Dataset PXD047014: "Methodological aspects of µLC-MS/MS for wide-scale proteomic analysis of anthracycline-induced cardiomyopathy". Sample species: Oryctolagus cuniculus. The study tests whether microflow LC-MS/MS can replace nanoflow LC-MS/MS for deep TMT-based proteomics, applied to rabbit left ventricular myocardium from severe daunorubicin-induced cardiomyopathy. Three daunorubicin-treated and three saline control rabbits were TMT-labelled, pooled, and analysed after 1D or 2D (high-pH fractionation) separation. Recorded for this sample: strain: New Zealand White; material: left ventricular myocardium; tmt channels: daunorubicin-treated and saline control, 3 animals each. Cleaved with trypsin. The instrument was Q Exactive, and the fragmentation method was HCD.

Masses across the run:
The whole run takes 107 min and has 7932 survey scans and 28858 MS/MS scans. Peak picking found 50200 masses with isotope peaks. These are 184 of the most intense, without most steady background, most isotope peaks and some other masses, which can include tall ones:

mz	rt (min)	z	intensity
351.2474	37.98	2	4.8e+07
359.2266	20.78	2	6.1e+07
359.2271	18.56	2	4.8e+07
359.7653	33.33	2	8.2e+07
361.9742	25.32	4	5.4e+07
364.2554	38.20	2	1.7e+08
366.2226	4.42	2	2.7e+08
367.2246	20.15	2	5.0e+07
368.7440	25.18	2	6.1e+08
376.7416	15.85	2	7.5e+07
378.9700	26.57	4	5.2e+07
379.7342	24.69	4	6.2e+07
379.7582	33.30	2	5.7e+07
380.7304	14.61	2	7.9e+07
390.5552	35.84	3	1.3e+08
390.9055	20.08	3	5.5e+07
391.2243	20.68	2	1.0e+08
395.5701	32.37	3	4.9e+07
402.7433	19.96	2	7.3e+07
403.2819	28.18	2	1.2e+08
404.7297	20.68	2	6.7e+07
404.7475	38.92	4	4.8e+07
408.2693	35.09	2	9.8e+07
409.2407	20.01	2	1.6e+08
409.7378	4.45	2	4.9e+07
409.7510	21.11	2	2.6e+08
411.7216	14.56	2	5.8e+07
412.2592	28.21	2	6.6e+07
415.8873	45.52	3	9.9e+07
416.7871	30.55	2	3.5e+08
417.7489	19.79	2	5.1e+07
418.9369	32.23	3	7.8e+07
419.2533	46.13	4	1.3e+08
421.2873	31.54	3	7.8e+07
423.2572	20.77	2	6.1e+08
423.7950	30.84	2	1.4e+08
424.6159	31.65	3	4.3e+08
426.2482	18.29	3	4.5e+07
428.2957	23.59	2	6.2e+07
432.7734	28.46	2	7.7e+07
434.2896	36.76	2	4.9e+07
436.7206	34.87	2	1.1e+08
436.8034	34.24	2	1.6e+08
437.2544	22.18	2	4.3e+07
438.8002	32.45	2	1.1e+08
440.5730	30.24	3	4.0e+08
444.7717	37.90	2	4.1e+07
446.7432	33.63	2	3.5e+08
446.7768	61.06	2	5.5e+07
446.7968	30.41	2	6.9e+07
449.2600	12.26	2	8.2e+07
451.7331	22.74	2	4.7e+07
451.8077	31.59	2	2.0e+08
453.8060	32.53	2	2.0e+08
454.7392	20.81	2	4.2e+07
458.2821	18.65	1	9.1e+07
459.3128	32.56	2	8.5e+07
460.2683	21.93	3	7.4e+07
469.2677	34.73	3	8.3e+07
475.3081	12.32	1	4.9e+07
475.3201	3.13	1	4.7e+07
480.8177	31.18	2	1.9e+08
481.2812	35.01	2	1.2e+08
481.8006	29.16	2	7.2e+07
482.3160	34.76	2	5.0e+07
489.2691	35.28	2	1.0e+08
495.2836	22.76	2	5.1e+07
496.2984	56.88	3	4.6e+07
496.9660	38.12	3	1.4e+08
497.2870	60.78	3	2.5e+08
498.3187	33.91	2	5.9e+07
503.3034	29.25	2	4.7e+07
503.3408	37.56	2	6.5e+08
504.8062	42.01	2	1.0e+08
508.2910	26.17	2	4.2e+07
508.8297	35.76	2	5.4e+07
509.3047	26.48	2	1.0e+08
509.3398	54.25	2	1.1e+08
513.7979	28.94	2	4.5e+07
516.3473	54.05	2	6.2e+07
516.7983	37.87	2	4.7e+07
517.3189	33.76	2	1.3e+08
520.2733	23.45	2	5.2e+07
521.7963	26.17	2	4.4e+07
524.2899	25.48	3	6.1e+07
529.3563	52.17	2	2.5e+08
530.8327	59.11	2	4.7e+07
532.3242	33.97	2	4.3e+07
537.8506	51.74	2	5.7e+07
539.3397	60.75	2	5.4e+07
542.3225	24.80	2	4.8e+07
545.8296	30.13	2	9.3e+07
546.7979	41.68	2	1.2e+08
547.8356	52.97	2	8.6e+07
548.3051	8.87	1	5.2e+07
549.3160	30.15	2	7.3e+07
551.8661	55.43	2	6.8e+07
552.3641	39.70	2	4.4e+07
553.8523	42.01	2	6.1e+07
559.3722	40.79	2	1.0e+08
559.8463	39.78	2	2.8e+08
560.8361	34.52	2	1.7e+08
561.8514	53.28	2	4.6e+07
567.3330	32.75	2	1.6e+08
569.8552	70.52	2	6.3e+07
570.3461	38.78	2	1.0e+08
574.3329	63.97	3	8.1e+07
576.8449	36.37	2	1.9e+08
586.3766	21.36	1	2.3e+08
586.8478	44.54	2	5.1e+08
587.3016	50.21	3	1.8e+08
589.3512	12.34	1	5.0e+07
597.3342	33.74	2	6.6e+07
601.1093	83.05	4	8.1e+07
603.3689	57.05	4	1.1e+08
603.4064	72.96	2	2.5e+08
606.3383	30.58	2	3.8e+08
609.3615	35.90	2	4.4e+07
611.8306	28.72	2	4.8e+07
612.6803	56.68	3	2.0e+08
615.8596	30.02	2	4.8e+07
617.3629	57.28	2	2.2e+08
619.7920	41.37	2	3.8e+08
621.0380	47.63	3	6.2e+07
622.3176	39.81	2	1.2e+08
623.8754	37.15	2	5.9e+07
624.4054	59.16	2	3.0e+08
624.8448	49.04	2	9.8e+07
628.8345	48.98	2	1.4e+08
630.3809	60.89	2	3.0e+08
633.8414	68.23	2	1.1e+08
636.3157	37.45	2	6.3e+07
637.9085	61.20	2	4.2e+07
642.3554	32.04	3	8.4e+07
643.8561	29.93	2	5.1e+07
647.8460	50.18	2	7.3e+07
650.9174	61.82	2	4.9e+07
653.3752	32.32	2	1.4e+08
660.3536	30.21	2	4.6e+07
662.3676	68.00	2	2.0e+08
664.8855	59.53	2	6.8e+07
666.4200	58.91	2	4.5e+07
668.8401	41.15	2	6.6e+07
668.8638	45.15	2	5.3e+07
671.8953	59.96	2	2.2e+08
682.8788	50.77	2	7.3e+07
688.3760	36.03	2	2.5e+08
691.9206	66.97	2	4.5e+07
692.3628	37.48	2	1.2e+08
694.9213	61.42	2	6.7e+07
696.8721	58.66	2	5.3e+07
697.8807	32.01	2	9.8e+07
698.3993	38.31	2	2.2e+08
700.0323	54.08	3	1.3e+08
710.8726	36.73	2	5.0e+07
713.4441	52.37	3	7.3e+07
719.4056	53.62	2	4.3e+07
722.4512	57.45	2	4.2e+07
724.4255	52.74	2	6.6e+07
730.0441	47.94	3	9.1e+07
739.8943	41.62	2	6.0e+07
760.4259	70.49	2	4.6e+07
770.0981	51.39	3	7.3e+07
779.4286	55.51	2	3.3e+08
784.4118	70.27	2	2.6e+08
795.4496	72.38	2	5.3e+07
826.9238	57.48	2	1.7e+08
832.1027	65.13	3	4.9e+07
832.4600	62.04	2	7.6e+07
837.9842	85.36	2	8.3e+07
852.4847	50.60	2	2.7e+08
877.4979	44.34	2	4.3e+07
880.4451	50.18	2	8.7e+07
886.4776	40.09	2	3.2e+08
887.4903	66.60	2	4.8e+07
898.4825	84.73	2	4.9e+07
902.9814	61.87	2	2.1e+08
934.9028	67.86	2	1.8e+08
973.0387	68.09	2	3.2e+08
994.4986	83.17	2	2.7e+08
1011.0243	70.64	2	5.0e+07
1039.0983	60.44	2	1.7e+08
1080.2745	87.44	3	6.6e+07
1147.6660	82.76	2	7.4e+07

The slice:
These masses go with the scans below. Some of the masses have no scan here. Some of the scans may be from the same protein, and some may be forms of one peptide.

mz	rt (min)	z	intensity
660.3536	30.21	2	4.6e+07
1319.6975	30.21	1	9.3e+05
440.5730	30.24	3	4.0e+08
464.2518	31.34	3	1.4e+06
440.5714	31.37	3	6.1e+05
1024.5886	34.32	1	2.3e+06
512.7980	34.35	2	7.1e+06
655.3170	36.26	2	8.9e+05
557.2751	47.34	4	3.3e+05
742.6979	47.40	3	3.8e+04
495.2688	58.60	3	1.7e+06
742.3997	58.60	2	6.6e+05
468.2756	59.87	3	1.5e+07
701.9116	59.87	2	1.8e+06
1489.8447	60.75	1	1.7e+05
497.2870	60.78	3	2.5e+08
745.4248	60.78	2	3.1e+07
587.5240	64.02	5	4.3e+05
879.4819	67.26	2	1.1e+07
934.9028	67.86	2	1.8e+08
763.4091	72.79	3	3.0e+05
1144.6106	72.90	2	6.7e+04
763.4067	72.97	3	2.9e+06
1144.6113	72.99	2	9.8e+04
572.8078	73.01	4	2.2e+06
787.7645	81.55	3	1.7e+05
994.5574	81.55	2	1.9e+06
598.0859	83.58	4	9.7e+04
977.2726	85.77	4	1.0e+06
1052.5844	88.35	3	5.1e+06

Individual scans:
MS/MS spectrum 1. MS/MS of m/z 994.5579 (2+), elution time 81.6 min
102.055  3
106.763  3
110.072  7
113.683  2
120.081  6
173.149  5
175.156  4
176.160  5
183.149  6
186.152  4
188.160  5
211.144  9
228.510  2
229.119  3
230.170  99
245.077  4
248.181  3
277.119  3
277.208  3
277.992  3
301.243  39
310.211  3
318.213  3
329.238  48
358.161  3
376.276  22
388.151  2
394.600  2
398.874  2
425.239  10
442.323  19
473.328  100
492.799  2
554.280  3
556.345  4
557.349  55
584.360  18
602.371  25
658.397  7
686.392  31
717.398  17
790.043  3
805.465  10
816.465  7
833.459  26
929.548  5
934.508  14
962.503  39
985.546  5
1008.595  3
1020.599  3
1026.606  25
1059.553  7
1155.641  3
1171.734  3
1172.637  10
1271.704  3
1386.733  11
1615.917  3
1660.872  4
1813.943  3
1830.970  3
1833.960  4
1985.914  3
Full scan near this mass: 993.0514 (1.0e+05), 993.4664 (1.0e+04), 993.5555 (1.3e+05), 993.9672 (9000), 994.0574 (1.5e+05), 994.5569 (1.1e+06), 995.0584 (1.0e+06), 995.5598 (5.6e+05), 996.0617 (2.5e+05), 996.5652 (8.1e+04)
First choice: (+229.16)-VLDEFQ(+0.98)PLVDEPK(+229.16) (near certain, 99%)
Source protein: Albumin (ALB, P49065)
Labelled peaks:
102.055 immonium E
120.081 immonium F
183.149 PL-CO internal
211.144 PL internal
229.119 LD internal
230.170 cleaved tag
245.077 DE internal
277.119 EF internal
301.243 a_1
310.211 PLV internal
329.238 b_1
358.161 LDE internal
376.276 y_1
425.239 PLVD internal
442.323 b_2
473.328 y_2
554.280 PLVDE internal
557.349 b_3
584.360 y_3-H2O
602.371 y_3
658.397 a_4
686.392 b_4
717.398 y_4
805.465 a_5
816.465 y_5
833.459 b_5
929.548 y_6
934.508 a_6
962.503 b_6
985.546 parent-H2O++
1008.595 y_7-H2O
1026.606 y_7
1059.553 b_7
1155.641 y_8
1172.637 b_8
1271.704 b_9
1386.733 b_10

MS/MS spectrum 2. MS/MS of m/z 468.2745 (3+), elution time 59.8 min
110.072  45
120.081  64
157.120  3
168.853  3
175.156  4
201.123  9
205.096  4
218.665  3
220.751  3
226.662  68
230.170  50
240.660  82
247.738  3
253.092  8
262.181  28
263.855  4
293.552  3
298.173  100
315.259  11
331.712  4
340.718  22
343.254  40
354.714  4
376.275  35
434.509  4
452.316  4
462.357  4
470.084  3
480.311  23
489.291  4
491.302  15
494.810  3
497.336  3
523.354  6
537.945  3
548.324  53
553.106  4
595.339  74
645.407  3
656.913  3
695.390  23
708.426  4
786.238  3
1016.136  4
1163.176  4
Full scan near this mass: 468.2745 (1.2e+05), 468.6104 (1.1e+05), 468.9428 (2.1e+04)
First choice: (+229.16)-LHDIFGDK(+229.16) (near certain, 99%)
Source protein: Albumin (ALB, P49065)
Labelled peaks:
110.072 immonium H
120.081 immonium F
205.096 FG internal
230.170 cleaved tag
240.660 b_2++
253.092 HD internal
298.173 b_3++
315.259 a_1
343.254 b_1
354.714 b_4++
376.275 y_1
452.316 a_2
480.311 b_2
491.302 y_2
548.324 y_3
595.339 b_3
695.390 y_4
708.426 b_4

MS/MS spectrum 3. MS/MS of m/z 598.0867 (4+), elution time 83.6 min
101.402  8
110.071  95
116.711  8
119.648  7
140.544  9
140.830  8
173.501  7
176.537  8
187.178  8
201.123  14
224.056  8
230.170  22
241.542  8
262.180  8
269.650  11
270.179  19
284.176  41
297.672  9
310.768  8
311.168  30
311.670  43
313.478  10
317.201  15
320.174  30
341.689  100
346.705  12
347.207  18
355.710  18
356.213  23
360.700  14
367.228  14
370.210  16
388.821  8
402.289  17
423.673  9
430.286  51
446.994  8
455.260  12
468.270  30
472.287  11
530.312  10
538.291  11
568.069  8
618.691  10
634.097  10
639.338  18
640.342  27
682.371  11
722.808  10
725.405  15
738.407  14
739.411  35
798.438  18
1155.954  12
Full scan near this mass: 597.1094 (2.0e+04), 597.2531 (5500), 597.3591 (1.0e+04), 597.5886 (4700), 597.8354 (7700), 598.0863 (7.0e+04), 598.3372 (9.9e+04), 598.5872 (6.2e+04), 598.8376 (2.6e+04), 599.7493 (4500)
First choice: (+229.16)-SLHDIFGDK(+229.16)IC(+45.99)ALPSLR (very likely, 90%)
Source protein: Albumin (ALB, P49065)
Labelled peaks:
110.071 immonium H
230.170 cleaved tag
284.176 b_3++
317.201 b_1
341.689 b_4++
402.289 a_2
430.286 b_2
455.260 y_4-NH3
472.287 y_4
530.312 GDK(+229.16) internal
682.371 b_4

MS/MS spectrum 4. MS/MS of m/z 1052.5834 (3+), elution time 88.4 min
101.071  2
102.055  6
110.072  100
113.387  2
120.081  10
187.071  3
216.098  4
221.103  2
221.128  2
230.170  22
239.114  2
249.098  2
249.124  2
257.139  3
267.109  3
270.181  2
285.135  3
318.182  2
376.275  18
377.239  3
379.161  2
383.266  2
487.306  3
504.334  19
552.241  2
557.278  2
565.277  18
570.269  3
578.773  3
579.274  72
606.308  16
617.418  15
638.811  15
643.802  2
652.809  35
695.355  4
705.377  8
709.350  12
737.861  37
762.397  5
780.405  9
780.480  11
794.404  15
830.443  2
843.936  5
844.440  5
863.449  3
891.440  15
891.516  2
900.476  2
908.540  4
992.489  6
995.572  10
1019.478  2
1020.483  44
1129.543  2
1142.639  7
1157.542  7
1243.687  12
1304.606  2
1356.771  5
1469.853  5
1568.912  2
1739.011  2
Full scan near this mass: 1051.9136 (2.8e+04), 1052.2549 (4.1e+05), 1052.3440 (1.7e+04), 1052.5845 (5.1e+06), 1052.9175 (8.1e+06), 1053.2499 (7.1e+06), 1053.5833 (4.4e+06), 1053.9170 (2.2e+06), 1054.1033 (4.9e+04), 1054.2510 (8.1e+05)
First choice: (+229.16)-FNDVGEEHFIGLVLITFSQYLQK(+229.16) (near certain, 99%)
Source protein: Albumin (ALB, P49065)
Labelled peaks:
101.071 immonium Q
102.055 immonium E
110.072 immonium H
120.081 immonium F
187.071 GE internal
216.098 SQ internal
221.128 TF-CO internal
230.170 cleaved tag
239.114 EH-CO internal
249.098 EH-H2O internal
249.124 TF internal
257.139 HF-CO internal
267.109 EH internal
270.181 GLV internal
285.135 HF internal
318.182 FIG internal
376.275 y_1
377.239 b_1
379.161 SQY internal
383.266 IGLV internal
487.306 y_2-NH3
504.334 y_2
570.269 b_8-H2O++
579.274 b_8++
606.308 b_3
617.418 y_3
643.802 b_9-H2O++
652.809 b_9++
705.377 b_4
709.350 b_10++
737.861 b_11++
762.397 b_5
780.480 y_4
794.404 b_12++
843.936 b_13++
844.440 b_13++ isotope
863.449 a_6
891.440 b_6
891.516 y_5-NH3
900.476 b_14++
908.540 y_5
992.489 a_7
995.572 y_6
1020.483 b_7
1129.543 a_8
1142.639 y_7
1157.542 b_8
1243.687 y_8
1304.606 b_9
1356.771 y_9
1469.853 y_10
1568.912 y_11

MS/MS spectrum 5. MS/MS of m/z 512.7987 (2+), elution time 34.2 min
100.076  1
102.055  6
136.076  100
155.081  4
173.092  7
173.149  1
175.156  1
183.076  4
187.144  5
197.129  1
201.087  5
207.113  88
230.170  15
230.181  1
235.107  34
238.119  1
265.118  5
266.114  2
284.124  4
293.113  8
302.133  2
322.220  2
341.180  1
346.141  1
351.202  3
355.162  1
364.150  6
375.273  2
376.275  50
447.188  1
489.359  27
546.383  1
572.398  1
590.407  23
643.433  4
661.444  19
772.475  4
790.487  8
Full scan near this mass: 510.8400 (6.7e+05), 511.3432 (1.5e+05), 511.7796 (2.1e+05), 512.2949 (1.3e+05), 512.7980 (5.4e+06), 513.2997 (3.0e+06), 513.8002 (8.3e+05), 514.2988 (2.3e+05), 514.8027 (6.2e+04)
First choice: AYEATLK(+229.16) (near certain, 99%)
Source protein: Albumin (ALB, P49065)
Labelled peaks:
102.055 immonium E
136.076 immonium Y
155.081 AT-H2O internal
173.092 AT internal
183.076 EA-H2O internal
201.087 EA internal
207.113 a_2
230.170 cleaved tag
235.107 b_2
265.118 YE-CO internal
284.124 EAT-H2O internal
293.113 YE internal
302.133 EAT internal
322.220 y_4-H2O++
346.141 b_3-H2O
364.150 b_3
376.275 y_1
489.359 y_2
572.398 y_3-H2O
590.407 y_3
643.433 y_4-H2O
661.444 y_4
772.475 y_5-H2O
790.487 y_5

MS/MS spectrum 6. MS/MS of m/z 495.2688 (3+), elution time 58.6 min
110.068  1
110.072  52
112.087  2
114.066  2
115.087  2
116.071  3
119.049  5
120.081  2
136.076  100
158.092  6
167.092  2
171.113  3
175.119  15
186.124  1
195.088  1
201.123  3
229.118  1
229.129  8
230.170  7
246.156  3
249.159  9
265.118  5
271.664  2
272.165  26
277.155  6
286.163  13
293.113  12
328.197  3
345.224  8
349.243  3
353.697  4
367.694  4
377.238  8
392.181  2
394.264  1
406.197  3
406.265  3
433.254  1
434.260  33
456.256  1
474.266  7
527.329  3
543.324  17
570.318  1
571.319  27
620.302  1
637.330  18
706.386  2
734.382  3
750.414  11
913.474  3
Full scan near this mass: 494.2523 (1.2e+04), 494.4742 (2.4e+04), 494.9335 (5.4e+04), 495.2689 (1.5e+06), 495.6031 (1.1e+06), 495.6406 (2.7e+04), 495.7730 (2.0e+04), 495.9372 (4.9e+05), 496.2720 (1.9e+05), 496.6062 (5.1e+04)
First choice: (+229.16)-FGHYLYEVAR (near certain, 99%)
Source protein: Albumin (ALB, P49065)
Labelled peaks:
110.072 immonium H
112.087 immonium R-NH3
120.081 immonium F
136.076 immonium Y
158.092 y_1-NH3
167.092 GH-CO internal
171.113 VA internal
175.119 y_1
195.088 GH internal
201.123 EV-CO internal
229.118 EV internal
229.129 y_2-NH3
230.170 cleaved tag
246.156 y_2
265.118 YE-CO internal
277.155 b_3-H2O++
286.163 b_3++
293.113 YE internal
328.197 y_3-NH3
345.224 y_3
349.243 a_1
367.694 b_4++
377.238 b_1
392.181 YEV internal
406.197 LYE internal
406.265 a_2
434.260 b_2
456.256 y_4-H2O
474.266 y_4
543.324 a_3
571.319 b_3
620.302 y_5-NH3
637.330 y_5
706.386 a_4
734.382 b_4
750.414 y_6
913.474 y_7

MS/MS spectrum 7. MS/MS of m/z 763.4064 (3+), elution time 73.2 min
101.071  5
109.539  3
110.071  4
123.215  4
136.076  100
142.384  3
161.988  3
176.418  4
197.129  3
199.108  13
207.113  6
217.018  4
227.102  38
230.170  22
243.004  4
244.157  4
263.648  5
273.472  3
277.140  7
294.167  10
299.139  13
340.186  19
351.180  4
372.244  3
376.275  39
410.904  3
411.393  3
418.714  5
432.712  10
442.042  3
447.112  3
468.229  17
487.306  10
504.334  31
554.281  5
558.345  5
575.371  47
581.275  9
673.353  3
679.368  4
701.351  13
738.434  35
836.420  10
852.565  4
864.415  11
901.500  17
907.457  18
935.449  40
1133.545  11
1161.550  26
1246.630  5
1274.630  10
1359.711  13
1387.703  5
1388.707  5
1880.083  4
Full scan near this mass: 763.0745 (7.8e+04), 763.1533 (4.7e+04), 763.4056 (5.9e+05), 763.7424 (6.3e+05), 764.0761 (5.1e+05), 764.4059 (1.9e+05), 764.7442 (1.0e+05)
First choice: RHPYFYAPELLYYAQK(+229.16) (near certain, 99%)
Source protein: Albumin (ALB, P49065)
Labelled peaks:
101.071 immonium Q
110.071 immonium H
136.076 immonium Y
199.108 PE-CO internal
227.102 PE internal
230.170 cleaved tag
244.157 y_2-NH3++
277.140 b_2-NH3
294.167 b_2
340.186 PEL internal
351.180 b_5++
376.275 y_1
432.712 b_6++
468.229 b_7++
487.306 y_2-NH3
504.334 y_2
554.281 b_4
558.345 y_3-NH3
575.371 y_3
581.275 b_9++
673.353 a_5
701.351 b_5
738.434 y_4
836.420 a_6
864.415 b_6
901.500 y_5
907.457 a_7
935.449 b_7
1133.545 a_9
1161.550 b_9
1246.630 a_10
1274.630 b_10
1359.711 a_11
1387.703 b_11
1388.707 b_11 isotope

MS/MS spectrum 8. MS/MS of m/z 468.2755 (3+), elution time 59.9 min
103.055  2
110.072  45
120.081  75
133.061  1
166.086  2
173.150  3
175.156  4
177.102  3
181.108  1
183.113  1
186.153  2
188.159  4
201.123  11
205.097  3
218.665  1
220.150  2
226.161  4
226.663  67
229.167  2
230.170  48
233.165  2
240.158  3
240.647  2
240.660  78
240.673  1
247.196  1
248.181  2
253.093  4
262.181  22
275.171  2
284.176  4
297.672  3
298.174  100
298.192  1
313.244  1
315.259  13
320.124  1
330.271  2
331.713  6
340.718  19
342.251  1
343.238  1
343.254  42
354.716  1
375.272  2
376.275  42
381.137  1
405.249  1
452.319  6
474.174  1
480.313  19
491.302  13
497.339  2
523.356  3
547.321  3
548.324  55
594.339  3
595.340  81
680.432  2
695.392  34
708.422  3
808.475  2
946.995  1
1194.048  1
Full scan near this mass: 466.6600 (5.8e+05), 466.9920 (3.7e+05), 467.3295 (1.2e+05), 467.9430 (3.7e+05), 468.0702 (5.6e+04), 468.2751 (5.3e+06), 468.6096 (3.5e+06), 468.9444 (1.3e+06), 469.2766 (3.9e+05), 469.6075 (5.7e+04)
Same precursor as scan 2 and at about the same time. Shared peaks include scan 2's b_3, b_3++, b_4, b_4++, y_1, y_2, y_3 and y_4.
First choice: (+229.16)-LHDIFGDK(+229.16) (near certain, 99%)
Source protein: Albumin (ALB, P49065)
Labelled peaks:
110.072 immonium H
120.081 immonium F
177.102 FG-CO internal
205.097 FG internal
230.170 cleaved tag
240.660 b_2++
253.093 HD internal
298.174 b_3++
315.259 a_1
320.124 FGD internal
343.254 b_1
354.716 b_4++
376.275 y_1
452.319 a_2
480.313 b_2
491.302 y_2
548.324 y_3
595.340 b_3
680.432 a_4
695.392 y_4
708.422 b_4
808.475 y_5

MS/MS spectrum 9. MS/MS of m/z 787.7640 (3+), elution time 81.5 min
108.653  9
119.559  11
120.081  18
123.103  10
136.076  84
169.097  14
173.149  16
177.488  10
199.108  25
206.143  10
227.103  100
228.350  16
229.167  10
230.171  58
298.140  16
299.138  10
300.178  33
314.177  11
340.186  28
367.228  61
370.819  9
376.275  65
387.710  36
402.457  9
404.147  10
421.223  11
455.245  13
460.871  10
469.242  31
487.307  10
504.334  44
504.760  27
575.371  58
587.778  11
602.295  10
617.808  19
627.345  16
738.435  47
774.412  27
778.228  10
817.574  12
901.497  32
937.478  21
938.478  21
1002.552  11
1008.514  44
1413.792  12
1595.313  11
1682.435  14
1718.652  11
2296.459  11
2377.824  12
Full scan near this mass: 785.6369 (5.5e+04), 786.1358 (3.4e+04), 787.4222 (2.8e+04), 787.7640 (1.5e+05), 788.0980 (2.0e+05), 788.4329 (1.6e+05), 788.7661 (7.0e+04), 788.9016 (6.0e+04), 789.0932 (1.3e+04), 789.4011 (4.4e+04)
Compared with scan 7, this peptide measures about 73.07 Da heavier. Shared peaks include scan 7's y_1, y_2, y_3, y_4 and y_5. Moved by the same mass, divided by the ion's charge: scan 7's b_4 to 627.345 (b_3 here), b_5 to 774.412 (b_4 here), b_5++ to 387.710 (b_4++ here), b_6 to 937.478 (b_5 here), b_6++ to 469.242 (b_5++ here).
First choice: (+229.16)-HPYFYAPELLYYAQK(+229.16) (near certain, 99%)
Source protein: Albumin (ALB, P49065)
Labelled peaks:
120.081 immonium F
136.076 immonium Y
169.097 AP internal
199.108 PE-CO internal
227.103 PE internal
230.171 cleaved tag
298.140 APE internal
314.177 b_3++
340.186 PEL internal
367.228 b_1
376.275 y_1
387.710 b_4++
469.242 b_5++
487.307 y_2-NH3
504.334 y_2
504.760 b_6++
575.371 y_3
617.808 b_8++
627.345 b_3
738.435 y_4
774.412 b_4
901.497 y_5
937.478 b_5
938.478 b_5 isotope
1008.514 b_6

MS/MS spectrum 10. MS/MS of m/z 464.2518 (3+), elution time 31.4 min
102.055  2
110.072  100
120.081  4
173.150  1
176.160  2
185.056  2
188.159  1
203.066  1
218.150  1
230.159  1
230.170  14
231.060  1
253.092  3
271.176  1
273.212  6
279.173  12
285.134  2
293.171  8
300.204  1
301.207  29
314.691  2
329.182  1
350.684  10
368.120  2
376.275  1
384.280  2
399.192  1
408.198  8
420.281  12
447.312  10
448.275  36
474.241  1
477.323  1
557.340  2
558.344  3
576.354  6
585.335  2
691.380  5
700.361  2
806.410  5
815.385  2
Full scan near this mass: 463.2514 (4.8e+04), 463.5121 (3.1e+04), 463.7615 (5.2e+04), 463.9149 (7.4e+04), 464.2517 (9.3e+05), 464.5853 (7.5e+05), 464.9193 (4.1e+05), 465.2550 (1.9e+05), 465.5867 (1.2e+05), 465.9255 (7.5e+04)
First choice: (+229.16)-AFHDDEK(+229.16)A (near certain, 99%)
Source protein: Albumin (ALB, P49065)
Labelled peaks:
102.055 immonium E
110.072 immonium H
120.081 immonium F
203.066 DD-CO internal
230.170 cleaved tag
231.060 DD internal
253.092 HD internal
273.212 a_1
285.134 FH internal
293.171 b_3++
301.207 b_1
350.684 b_4++
368.120 HDD internal
399.192 b_5-H2O++
408.198 b_5++
420.281 a_2
447.312 y_2
448.275 b_2
557.340 a_3
558.344 y_3-H2O
576.354 y_3
585.335 b_3
691.380 y_4
700.361 b_4
806.410 y_5
815.385 b_5

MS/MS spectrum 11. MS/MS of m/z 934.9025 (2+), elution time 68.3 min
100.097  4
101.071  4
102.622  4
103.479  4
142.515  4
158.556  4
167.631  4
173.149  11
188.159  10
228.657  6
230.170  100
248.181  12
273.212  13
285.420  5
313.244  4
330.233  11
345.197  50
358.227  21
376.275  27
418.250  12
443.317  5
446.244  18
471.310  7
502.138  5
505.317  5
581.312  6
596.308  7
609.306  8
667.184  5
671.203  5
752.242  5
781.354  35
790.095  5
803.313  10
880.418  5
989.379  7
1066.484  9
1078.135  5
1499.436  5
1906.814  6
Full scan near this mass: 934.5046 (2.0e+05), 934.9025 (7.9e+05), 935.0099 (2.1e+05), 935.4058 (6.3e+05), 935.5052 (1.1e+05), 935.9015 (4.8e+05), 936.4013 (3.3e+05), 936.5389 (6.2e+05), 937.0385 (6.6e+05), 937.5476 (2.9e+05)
First choice: (+229.16)-DTYGDVADC(+45.99)C(+45.99)EK(+229.16) (near certain, 99%)
Source protein: Albumin (ALB, P49065)
Labelled peaks:
230.170 cleaved tag
345.197 b_1
376.275 y_1
418.250 a_2
446.244 b_2
505.317 y_2
581.312 a_3
609.306 b_3
781.354 b_5
803.313 y_4
880.418 b_6
989.379 y_6
1066.484 b_8

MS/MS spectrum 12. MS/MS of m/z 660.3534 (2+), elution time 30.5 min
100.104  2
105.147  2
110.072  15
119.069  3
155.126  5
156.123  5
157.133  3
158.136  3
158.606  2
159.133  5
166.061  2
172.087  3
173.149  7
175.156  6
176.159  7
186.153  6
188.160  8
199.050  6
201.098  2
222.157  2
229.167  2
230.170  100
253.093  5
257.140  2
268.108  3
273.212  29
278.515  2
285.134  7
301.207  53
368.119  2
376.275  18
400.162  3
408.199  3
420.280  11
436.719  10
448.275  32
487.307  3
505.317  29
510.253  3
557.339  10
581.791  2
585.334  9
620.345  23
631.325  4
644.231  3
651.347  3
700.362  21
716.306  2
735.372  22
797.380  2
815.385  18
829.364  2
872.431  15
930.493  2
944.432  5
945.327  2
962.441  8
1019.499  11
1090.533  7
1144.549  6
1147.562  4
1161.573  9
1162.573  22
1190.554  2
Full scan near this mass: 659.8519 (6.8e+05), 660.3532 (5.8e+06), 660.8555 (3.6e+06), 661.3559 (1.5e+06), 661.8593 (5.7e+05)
Relative to scan 10, the neutral mass is about 71.04 Da lighter. Recurring here: scan 10's b_1, b_2, b_3, b_4, b_5 and b_5++. Moved by the same mass: scan 10's y_2 to 376.275 (y_1 here), y_3 to 505.317 (y_2 here), y_4 to 620.345 (y_3 here), y_5 to 735.372 (y_4 here).
First choice: (+229.16)-AFHDDEK(+229.16) (near certain, 99%)
Source protein: Albumin (ALB, P49065)
Labelled peaks:
110.072 immonium H
230.170 cleaved tag
253.093 HD internal
257.140 FH-CO internal
273.212 a_1
285.134 FH internal
301.207 b_1
368.119 HDD internal
376.275 y_1
400.162 FHD internal
408.199 b_5++
420.280 a_2
436.719 y_5++
448.275 b_2
487.307 y_2-H2O
505.317 y_2
510.253 y_6++
557.339 a_3
585.334 b_3
620.345 y_3
651.347 parent-H2O++
700.362 b_4
735.372 y_4
797.380 b_5-H2O
815.385 b_5
872.431 y_5
944.432 b_6
1019.499 y_6

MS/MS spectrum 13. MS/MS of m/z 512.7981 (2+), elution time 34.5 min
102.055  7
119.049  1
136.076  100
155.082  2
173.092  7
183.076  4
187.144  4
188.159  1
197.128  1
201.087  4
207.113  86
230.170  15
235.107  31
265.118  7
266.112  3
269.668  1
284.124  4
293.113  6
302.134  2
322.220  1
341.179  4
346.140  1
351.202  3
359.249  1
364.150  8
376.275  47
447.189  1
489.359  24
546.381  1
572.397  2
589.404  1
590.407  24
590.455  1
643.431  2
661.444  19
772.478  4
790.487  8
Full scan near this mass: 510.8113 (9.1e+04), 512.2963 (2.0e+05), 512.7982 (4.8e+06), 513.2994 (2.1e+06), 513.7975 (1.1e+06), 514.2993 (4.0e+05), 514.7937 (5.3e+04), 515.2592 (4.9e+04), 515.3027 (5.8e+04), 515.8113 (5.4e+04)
The same precursor as scan 5 and at about the same time. The peaks in common include that scan's b_2, b_3, y_1, y_2, y_3, y_4 and y_5.
First choice: AYEATLK(+229.16) (near certain, 99%)
Source protein: Albumin (ALB, P49065)
Labelled peaks:
102.055 immonium E
136.076 immonium Y
155.082 AT-H2O internal
173.092 AT internal
183.076 EA-H2O internal
201.087 EA internal
207.113 a_2
230.170 cleaved tag
235.107 b_2
265.118 YE-CO internal
284.124 EAT-H2O internal
293.113 YE internal
302.134 EAT internal
322.220 y_4-H2O++
346.140 b_3-H2O
359.249 y_1-NH3
364.150 b_3
376.275 y_1
489.359 y_2
572.397 y_3-H2O
590.407 y_3
643.431 y_4-H2O
661.444 y_4
772.478 y_5-H2O
790.487 y_5

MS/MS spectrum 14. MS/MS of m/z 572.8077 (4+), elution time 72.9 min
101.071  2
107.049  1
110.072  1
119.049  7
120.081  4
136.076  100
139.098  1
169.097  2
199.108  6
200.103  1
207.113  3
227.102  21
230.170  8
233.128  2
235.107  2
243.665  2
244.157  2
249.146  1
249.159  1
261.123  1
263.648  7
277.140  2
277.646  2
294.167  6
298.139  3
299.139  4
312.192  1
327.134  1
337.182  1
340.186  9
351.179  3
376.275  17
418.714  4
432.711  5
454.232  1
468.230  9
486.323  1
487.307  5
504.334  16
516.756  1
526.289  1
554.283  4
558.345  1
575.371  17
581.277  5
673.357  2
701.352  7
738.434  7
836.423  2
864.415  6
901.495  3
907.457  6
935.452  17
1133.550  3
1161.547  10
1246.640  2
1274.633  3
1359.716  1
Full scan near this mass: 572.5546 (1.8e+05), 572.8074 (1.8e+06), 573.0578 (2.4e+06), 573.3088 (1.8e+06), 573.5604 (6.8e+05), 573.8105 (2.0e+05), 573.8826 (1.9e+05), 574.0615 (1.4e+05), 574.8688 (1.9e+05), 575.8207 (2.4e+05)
The same neutral mass as scan 7, at another charge and at about the same time. Shared peaks include scan 7's b_9, b_9++, b_10, y_1, y_2, y_3, y_4 and y_5.
First choice: RHPYFYAPELLYYAQK(+229.16) (near certain, 99%)
Source protein: Albumin (ALB, P49065)
Labelled peaks:
101.071 immonium Q
110.072 immonium H
120.081 immonium F
136.076 immonium Y
169.097 AP internal
199.108 PE-CO internal
200.103 AQ internal
207.113 YA-CO internal
227.102 PE internal
230.170 cleaved tag
233.128 PY-CO internal
235.107 YA internal
244.157 y_2-NH3++
261.123 PY internal
277.140 b_2-NH3
277.646 b_4++
294.167 b_2
298.139 APE internal
299.139 YY-CO internal
327.134 YY internal
340.186 PEL internal
351.179 b_5++
376.275 y_1
432.711 b_6++
468.230 b_7++
486.323 y_2-H2O
487.307 y_2-NH3
504.334 y_2
516.756 b_8++
526.289 a_4
554.283 b_4
558.345 y_3-NH3
575.371 y_3
581.277 b_9++
673.357 a_5
701.352 b_5
738.434 y_4
836.423 a_6
864.415 b_6
901.495 y_5
907.457 a_7
935.452 b_7
1133.550 a_9
1161.547 b_9
1246.640 a_10
1274.633 b_10

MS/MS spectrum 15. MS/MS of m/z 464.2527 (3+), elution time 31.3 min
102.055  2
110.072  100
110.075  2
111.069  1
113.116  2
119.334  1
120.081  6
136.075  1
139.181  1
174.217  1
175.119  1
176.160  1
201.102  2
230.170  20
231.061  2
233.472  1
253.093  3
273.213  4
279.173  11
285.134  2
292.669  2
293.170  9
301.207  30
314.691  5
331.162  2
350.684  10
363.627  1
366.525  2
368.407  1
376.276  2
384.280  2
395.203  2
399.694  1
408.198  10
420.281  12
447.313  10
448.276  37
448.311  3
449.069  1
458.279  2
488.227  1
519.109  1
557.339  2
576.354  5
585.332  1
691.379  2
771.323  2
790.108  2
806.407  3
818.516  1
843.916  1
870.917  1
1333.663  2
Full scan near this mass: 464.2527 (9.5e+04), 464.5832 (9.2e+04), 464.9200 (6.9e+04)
The same precursor as scan 10 and at about the same time. Recurring here: scan 10's b_3, b_3++, b_4++, b_5++, y_2, y_3, y_4 and y_5.
First choice: (+229.16)-AFHDDEK(+229.16)A (near certain, 99%)
Source protein: Albumin (ALB, P49065)
Labelled peaks:
102.055 immonium E
110.072 immonium H
120.081 immonium F
230.170 cleaved tag
231.061 DD internal
253.093 HD internal
273.213 a_1
285.134 FH internal
293.170 b_3++
301.207 b_1
350.684 b_4++
408.198 b_5++
420.281 a_2
447.313 y_2
448.276 b_2
557.339 a_3
576.354 y_3
585.332 b_3
691.379 y_4
806.407 y_5

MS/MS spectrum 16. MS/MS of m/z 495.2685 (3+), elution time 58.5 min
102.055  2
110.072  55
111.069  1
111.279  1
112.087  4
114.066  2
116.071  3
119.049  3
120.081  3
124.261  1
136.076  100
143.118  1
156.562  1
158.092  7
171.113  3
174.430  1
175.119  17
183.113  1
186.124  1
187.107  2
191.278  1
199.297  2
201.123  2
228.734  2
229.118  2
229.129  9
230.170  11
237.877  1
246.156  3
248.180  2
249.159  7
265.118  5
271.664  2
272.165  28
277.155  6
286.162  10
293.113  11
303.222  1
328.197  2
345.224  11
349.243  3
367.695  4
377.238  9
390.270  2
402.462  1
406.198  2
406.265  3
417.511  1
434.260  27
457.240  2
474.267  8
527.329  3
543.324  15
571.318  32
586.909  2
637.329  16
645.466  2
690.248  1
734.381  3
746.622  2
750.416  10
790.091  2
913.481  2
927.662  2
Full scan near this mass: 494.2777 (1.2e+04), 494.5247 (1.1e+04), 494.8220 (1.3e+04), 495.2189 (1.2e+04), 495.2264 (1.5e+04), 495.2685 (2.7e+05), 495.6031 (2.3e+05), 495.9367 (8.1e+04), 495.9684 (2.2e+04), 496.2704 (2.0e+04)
Same precursor as scan 6 and at about the same time. Shared peaks include scan 6's b_4++, y_1, y_2, y_3, y_4, y_5, y_6 and y_7.
First choice: (+229.16)-FGHYLYEVAR (near certain, 99%)
Source protein: Albumin (ALB, P49065)
Labelled peaks:
102.055 immonium E
110.072 immonium H
112.087 immonium R-NH3
120.081 immonium F
136.076 immonium Y
143.118 VA-CO internal
158.092 y_1-NH3
171.113 VA internal
175.119 y_1
201.123 EV-CO internal
229.118 EV internal
229.129 y_2-NH3
230.170 cleaved tag
246.156 y_2
265.118 YE-CO internal
277.155 b_3-H2O++
286.162 b_3++
293.113 YE internal
328.197 y_3-NH3
345.224 y_3
349.243 a_1
367.695 b_4++
377.238 b_1
406.198 LYE internal
406.265 a_2
434.260 b_2
457.240 y_7++
474.267 y_4
543.324 a_3
571.318 b_3
637.329 y_5
734.381 b_4
750.416 y_6
913.481 y_7

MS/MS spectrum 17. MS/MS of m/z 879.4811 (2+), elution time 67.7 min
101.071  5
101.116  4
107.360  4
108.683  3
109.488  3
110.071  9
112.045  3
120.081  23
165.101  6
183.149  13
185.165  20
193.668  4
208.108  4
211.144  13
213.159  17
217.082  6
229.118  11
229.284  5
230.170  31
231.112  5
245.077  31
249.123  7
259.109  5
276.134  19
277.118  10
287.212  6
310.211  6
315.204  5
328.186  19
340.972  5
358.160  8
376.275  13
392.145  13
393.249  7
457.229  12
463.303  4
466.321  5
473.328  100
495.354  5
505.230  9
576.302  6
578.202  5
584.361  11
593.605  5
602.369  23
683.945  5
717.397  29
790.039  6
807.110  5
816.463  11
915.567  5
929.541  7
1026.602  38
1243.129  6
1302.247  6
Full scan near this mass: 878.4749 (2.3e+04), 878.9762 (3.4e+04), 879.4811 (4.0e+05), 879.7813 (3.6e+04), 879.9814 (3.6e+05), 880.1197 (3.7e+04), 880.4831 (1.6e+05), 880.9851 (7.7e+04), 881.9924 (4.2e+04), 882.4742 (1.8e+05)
Relative to scan 1, the neutral mass is about 230.15 Da lighter. The peaks in common include that scan's y_1, y_2, y_3, y_4, y_5, y_6 and y_7.
First choice: VLDEFQPLVDEPK(+229.16) (near certain, 99%)
Source protein: Albumin (ALB, P49065)
Labelled peaks:
101.071 immonium Q
120.081 immonium F
183.149 PL-CO internal
185.165 a_2
211.144 PL internal
213.159 b_2
217.082 DE-CO internal
229.118 LD internal
230.170 cleaved tag
245.077 DE internal
249.123 EF-CO internal
259.109 EF-H2O internal
276.134 FQ internal
277.118 EF internal
310.211 PLV internal
328.186 b_3
358.160 LDE internal
376.275 y_1
392.145 DEF internal
457.229 b_4
473.328 y_2
505.230 LDEF internal
584.361 y_3-H2O
602.369 y_3
717.397 y_4
816.463 y_5
929.541 y_6
1026.602 y_7

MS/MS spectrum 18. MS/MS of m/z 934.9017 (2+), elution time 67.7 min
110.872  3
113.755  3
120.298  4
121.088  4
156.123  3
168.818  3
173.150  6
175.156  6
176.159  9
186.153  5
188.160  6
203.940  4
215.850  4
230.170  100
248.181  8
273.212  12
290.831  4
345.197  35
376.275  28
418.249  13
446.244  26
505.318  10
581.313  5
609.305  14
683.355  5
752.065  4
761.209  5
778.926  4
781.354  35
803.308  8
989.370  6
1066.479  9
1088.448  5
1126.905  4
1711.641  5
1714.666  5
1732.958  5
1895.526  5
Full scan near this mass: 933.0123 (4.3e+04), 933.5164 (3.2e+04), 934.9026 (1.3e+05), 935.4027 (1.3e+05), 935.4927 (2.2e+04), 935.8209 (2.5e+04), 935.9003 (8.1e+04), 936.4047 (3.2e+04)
The same precursor as scan 11. The peaks in common include scan 11's b_2, b_3, b_5, b_8, y_1, y_2, y_4 and y_6.
First choice: (+229.16)-DTYGDVADC(+45.99)C(+45.99)EK(+229.16) (near certain, 99%)
Source protein: Albumin (ALB, P49065)
Labelled peaks:
230.170 cleaved tag
345.197 b_1
376.275 y_1
418.249 a_2
446.244 b_2
505.318 y_2
581.313 a_3
609.305 b_3
781.354 b_5
803.308 y_4
989.370 y_6
1066.479 b_8
1088.448 y_7

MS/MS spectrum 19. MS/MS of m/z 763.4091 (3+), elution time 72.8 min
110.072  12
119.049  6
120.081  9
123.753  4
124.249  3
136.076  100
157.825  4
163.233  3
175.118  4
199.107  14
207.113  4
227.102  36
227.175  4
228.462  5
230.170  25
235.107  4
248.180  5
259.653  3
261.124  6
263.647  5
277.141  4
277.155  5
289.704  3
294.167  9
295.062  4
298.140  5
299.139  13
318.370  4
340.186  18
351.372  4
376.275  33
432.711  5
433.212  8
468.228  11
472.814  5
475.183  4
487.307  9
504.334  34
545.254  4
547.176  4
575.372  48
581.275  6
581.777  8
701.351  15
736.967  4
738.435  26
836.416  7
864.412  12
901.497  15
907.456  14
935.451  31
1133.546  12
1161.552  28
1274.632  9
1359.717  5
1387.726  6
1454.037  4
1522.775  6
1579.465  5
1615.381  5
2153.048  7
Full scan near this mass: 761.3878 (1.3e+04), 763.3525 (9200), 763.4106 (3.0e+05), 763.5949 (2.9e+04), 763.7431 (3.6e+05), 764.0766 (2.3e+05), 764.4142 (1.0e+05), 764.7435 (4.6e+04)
Same neutral mass as scan 14, at another charge and at about the same time. The peaks in common include scan 14's b_9, b_9++, b_10, y_1, y_2, y_3, y_4 and y_5.
First choice: RHPYFYAPELLYYAQK(+229.16) (near certain, 99%)
Source protein: Albumin (ALB, P49065)
Labelled peaks:
110.072 immonium H
120.081 immonium F
136.076 immonium Y
199.107 PE-CO internal
207.113 YA-CO internal
227.102 PE internal
227.175 LL internal
230.170 cleaved tag
235.107 YA internal
261.124 PY internal
277.141 b_2-NH3
277.155 LY internal
294.167 b_2
298.140 APE internal
340.186 PEL internal
376.275 y_1
432.711 b_6++
468.228 b_7++
487.307 y_2-NH3
504.334 y_2
545.254 HPYF internal
575.372 y_3
581.275 b_9++
581.777 b_9++ isotope
701.351 b_5
738.435 y_4
836.416 a_6
864.412 b_6
901.497 y_5
907.456 a_7
935.451 b_7
1133.546 a_9
1161.552 b_9
1274.632 b_10
1359.717 a_11
1387.726 b_11

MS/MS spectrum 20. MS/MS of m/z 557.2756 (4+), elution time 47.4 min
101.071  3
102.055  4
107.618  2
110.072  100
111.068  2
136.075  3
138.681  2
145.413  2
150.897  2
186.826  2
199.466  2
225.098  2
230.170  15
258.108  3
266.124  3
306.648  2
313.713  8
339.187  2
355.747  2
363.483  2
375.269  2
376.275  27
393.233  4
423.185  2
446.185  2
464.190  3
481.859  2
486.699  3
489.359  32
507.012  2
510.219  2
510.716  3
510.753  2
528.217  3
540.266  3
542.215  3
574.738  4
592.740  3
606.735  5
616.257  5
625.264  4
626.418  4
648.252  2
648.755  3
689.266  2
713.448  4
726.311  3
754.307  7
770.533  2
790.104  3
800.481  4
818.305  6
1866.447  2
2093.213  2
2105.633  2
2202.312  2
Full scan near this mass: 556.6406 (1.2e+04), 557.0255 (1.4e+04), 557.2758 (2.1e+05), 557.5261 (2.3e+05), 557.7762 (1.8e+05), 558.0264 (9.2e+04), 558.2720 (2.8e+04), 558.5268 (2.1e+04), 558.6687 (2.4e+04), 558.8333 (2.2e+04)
First choice: (+229.16)-YM(+15.99)C(+45.99)EHQETISSHLK(+229.16) (near certain, 99%)
Source protein: Albumin (ALB, P49065)
Labelled peaks:
101.071 immonium Q
102.055 immonium E
110.072 immonium H
136.075 immonium Y
225.098 SH internal
230.170 cleaved tag
258.108 QE internal
266.124 HQ internal
313.713 y_3++
376.275 y_1
393.233 b_1
489.359 y_2
540.266 b_2
542.215 b_6++
606.735 b_7++
625.264 b_3-CH4SO
626.418 y_3
648.252 b_8-H2O++
648.755 b_8-H2O++ isotope
689.266 b_3
713.448 y_4
754.307 b_4-CH4SO
800.481 y_5
818.305 b_4

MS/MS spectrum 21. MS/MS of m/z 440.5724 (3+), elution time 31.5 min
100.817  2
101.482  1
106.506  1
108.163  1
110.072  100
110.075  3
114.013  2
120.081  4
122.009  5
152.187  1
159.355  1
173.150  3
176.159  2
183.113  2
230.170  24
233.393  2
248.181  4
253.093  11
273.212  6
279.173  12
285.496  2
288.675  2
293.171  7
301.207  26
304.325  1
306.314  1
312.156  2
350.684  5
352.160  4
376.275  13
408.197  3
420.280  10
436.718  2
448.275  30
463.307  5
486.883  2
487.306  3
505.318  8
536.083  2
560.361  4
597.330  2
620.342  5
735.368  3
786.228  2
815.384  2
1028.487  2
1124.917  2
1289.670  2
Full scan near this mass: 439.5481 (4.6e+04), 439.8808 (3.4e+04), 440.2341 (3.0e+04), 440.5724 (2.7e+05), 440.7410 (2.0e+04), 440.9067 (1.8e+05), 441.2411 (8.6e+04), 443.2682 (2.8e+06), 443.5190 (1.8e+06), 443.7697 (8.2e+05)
Same neutral mass as scan 12, in a different charge state. Shared peaks include that scan's b_2, b_5, b_5++, y_1, y_2, y_3, y_4 and y_5++.
First choice: (+229.16)-AFHDDEK(+229.16) (near certain, 99%)
Source protein: Albumin (ALB, P49065)
Labelled peaks:
110.072 immonium H
120.081 immonium F
230.170 cleaved tag
253.093 HD internal
273.212 a_1
293.171 b_3++
301.207 b_1
350.684 b_4++
376.275 y_1
408.197 b_5++
420.280 a_2
436.718 y_5++
448.275 b_2
487.306 y_2-H2O
505.318 y_2
620.342 y_3
735.368 y_4
815.384 b_5

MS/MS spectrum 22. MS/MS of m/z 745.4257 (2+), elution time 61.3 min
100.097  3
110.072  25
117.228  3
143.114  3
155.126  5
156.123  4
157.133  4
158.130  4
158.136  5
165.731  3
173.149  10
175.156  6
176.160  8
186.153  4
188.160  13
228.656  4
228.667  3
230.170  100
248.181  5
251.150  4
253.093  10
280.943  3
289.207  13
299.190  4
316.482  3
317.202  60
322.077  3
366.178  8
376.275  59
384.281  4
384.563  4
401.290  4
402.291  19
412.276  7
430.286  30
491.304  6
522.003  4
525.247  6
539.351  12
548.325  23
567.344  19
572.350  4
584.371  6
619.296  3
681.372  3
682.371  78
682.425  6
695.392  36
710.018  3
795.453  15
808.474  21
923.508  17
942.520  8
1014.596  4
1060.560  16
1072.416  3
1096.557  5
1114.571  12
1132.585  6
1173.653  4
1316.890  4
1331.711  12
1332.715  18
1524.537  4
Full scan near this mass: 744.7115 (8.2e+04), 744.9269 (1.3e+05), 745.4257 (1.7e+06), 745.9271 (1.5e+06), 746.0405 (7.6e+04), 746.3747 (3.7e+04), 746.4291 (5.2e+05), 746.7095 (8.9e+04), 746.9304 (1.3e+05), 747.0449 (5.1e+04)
Against scan 8, this peptide measures about 87.03 Da heavier. Shared peaks include that scan's y_1, y_2, y_3, y_4 and y_5. Moved by the same mass: that scan's b_1 to 430.286 (b_2 here), b_2 to 567.344 (b_3 here), b_3 to 682.371 (b_4 here), b_4 to 795.453 (b_5 here).
First choice: (+229.16)-SLHDIFGDK(+229.16) (near certain, 99%)
Source protein: Albumin (ALB, P49065)
Labelled peaks:
110.072 immonium H
230.170 cleaved tag
251.150 LH internal
253.093 HD internal
289.207 a_1
317.202 b_1
366.178 LHD internal
376.275 y_1
402.291 a_2
412.276 b_2-H2O
430.286 b_2
491.304 y_2
539.351 a_3
548.325 y_3
567.344 b_3
682.371 b_4
695.392 y_4
795.453 b_5
808.474 y_5
923.508 y_6
942.520 b_6
1060.560 y_7
1096.557 b_8-H2O
1114.571 b_8
1173.653 y_8

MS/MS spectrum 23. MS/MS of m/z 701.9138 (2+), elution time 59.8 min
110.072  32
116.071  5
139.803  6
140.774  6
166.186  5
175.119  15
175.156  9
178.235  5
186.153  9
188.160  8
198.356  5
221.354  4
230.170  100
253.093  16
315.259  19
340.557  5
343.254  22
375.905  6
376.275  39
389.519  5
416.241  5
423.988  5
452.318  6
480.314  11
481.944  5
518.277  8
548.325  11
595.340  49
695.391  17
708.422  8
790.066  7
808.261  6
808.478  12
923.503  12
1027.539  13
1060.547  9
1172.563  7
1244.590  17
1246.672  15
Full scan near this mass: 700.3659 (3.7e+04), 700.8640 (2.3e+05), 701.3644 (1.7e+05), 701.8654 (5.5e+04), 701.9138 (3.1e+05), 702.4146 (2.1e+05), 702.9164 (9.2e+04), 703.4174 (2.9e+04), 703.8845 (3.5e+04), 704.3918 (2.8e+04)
The same neutral mass as scan 8, at another charge and at about the same time. Shared peaks include that scan's b_1, b_2, b_3, b_4, y_1, y_3, y_4 and y_5.
First choice: (+229.16)-LHDIFGDK(+229.16) (very likely, 90%)
Source protein: Albumin (ALB, P49065)
Labelled peaks:
110.072 immonium H
230.170 cleaved tag
253.093 HD internal
315.259 a_1
343.254 b_1
376.275 y_1
452.318 a_2
480.314 b_2
548.325 y_3
595.340 b_3
695.391 y_4
708.422 b_4
808.478 y_5
923.503 y_6
1027.539 b_7

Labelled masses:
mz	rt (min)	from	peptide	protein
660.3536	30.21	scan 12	(+229.16)-AFHDDEK(+229.16)	ALB
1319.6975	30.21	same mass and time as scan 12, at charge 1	(+229.16)-AFHDDEK(+229.16)	ALB
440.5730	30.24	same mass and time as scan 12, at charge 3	(+229.16)-AFHDDEK(+229.16)	ALB
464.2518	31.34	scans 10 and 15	(+229.16)-AFHDDEK(+229.16)A	ALB
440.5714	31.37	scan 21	(+229.16)-AFHDDEK(+229.16)	ALB
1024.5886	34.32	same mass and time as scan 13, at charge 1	AYEATLK(+229.16)	ALB
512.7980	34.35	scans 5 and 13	AYEATLK(+229.16)	ALB
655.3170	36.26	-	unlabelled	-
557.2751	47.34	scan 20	(+229.16)-YM(+15.99)C(+45.99)EHQETISSHLK(+229.16)	ALB
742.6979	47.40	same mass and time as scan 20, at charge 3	(+229.16)-YM(+15.99)C(+45.99)EHQETISSHLK(+229.16)	ALB
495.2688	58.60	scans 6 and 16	(+229.16)-FGHYLYEVAR	ALB
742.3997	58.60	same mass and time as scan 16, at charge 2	(+229.16)-FGHYLYEVAR	ALB
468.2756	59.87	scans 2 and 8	(+229.16)-LHDIFGDK(+229.16)	ALB
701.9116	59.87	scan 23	(+229.16)-LHDIFGDK(+229.16)	ALB
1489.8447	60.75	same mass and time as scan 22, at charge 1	(+229.16)-SLHDIFGDK(+229.16)	ALB
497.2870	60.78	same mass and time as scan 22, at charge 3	(+229.16)-SLHDIFGDK(+229.16)	ALB
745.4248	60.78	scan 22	(+229.16)-SLHDIFGDK(+229.16)	ALB
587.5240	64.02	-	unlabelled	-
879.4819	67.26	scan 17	VLDEFQPLVDEPK(+229.16)	ALB
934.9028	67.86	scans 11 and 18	(+229.16)-DTYGDVADC(+45.99)C(+45.99)EK(+229.16)	ALB
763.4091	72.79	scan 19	RHPYFYAPELLYYAQK(+229.16)	ALB
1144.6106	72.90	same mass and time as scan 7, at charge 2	RHPYFYAPELLYYAQK(+229.16)	ALB
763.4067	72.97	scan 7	RHPYFYAPELLYYAQK(+229.16)	ALB
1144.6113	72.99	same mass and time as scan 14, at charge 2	RHPYFYAPELLYYAQK(+229.16)	ALB
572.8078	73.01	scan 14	RHPYFYAPELLYYAQK(+229.16)	ALB
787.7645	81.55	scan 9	(+229.16)-HPYFYAPELLYYAQK(+229.16)	ALB
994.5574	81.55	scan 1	(+229.16)-VLDEFQ(+0.98)PLVDEPK(+229.16)	ALB
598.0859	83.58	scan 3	(+229.16)-SLHDIFGDK(+229.16)IC(+45.99)ALPSLR	ALB
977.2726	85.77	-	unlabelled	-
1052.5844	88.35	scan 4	(+229.16)-FNDVGEEHFIGLVLITFSQYLQK(+229.16)	ALB

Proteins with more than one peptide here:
- Scans 1, 2, 3, 4, 5, 6, 7, 8, 9, 10, 11, 12, 13, 14, 15, 16, 17, 18, 19, 20, 21, 22 and 23: 13 peptides of Albumin (ALB, P49065). These scans cover residues 35-57, 89-117, 150-157, 159-184, 287-300, 376-382 and 397-409 of its 608 residues.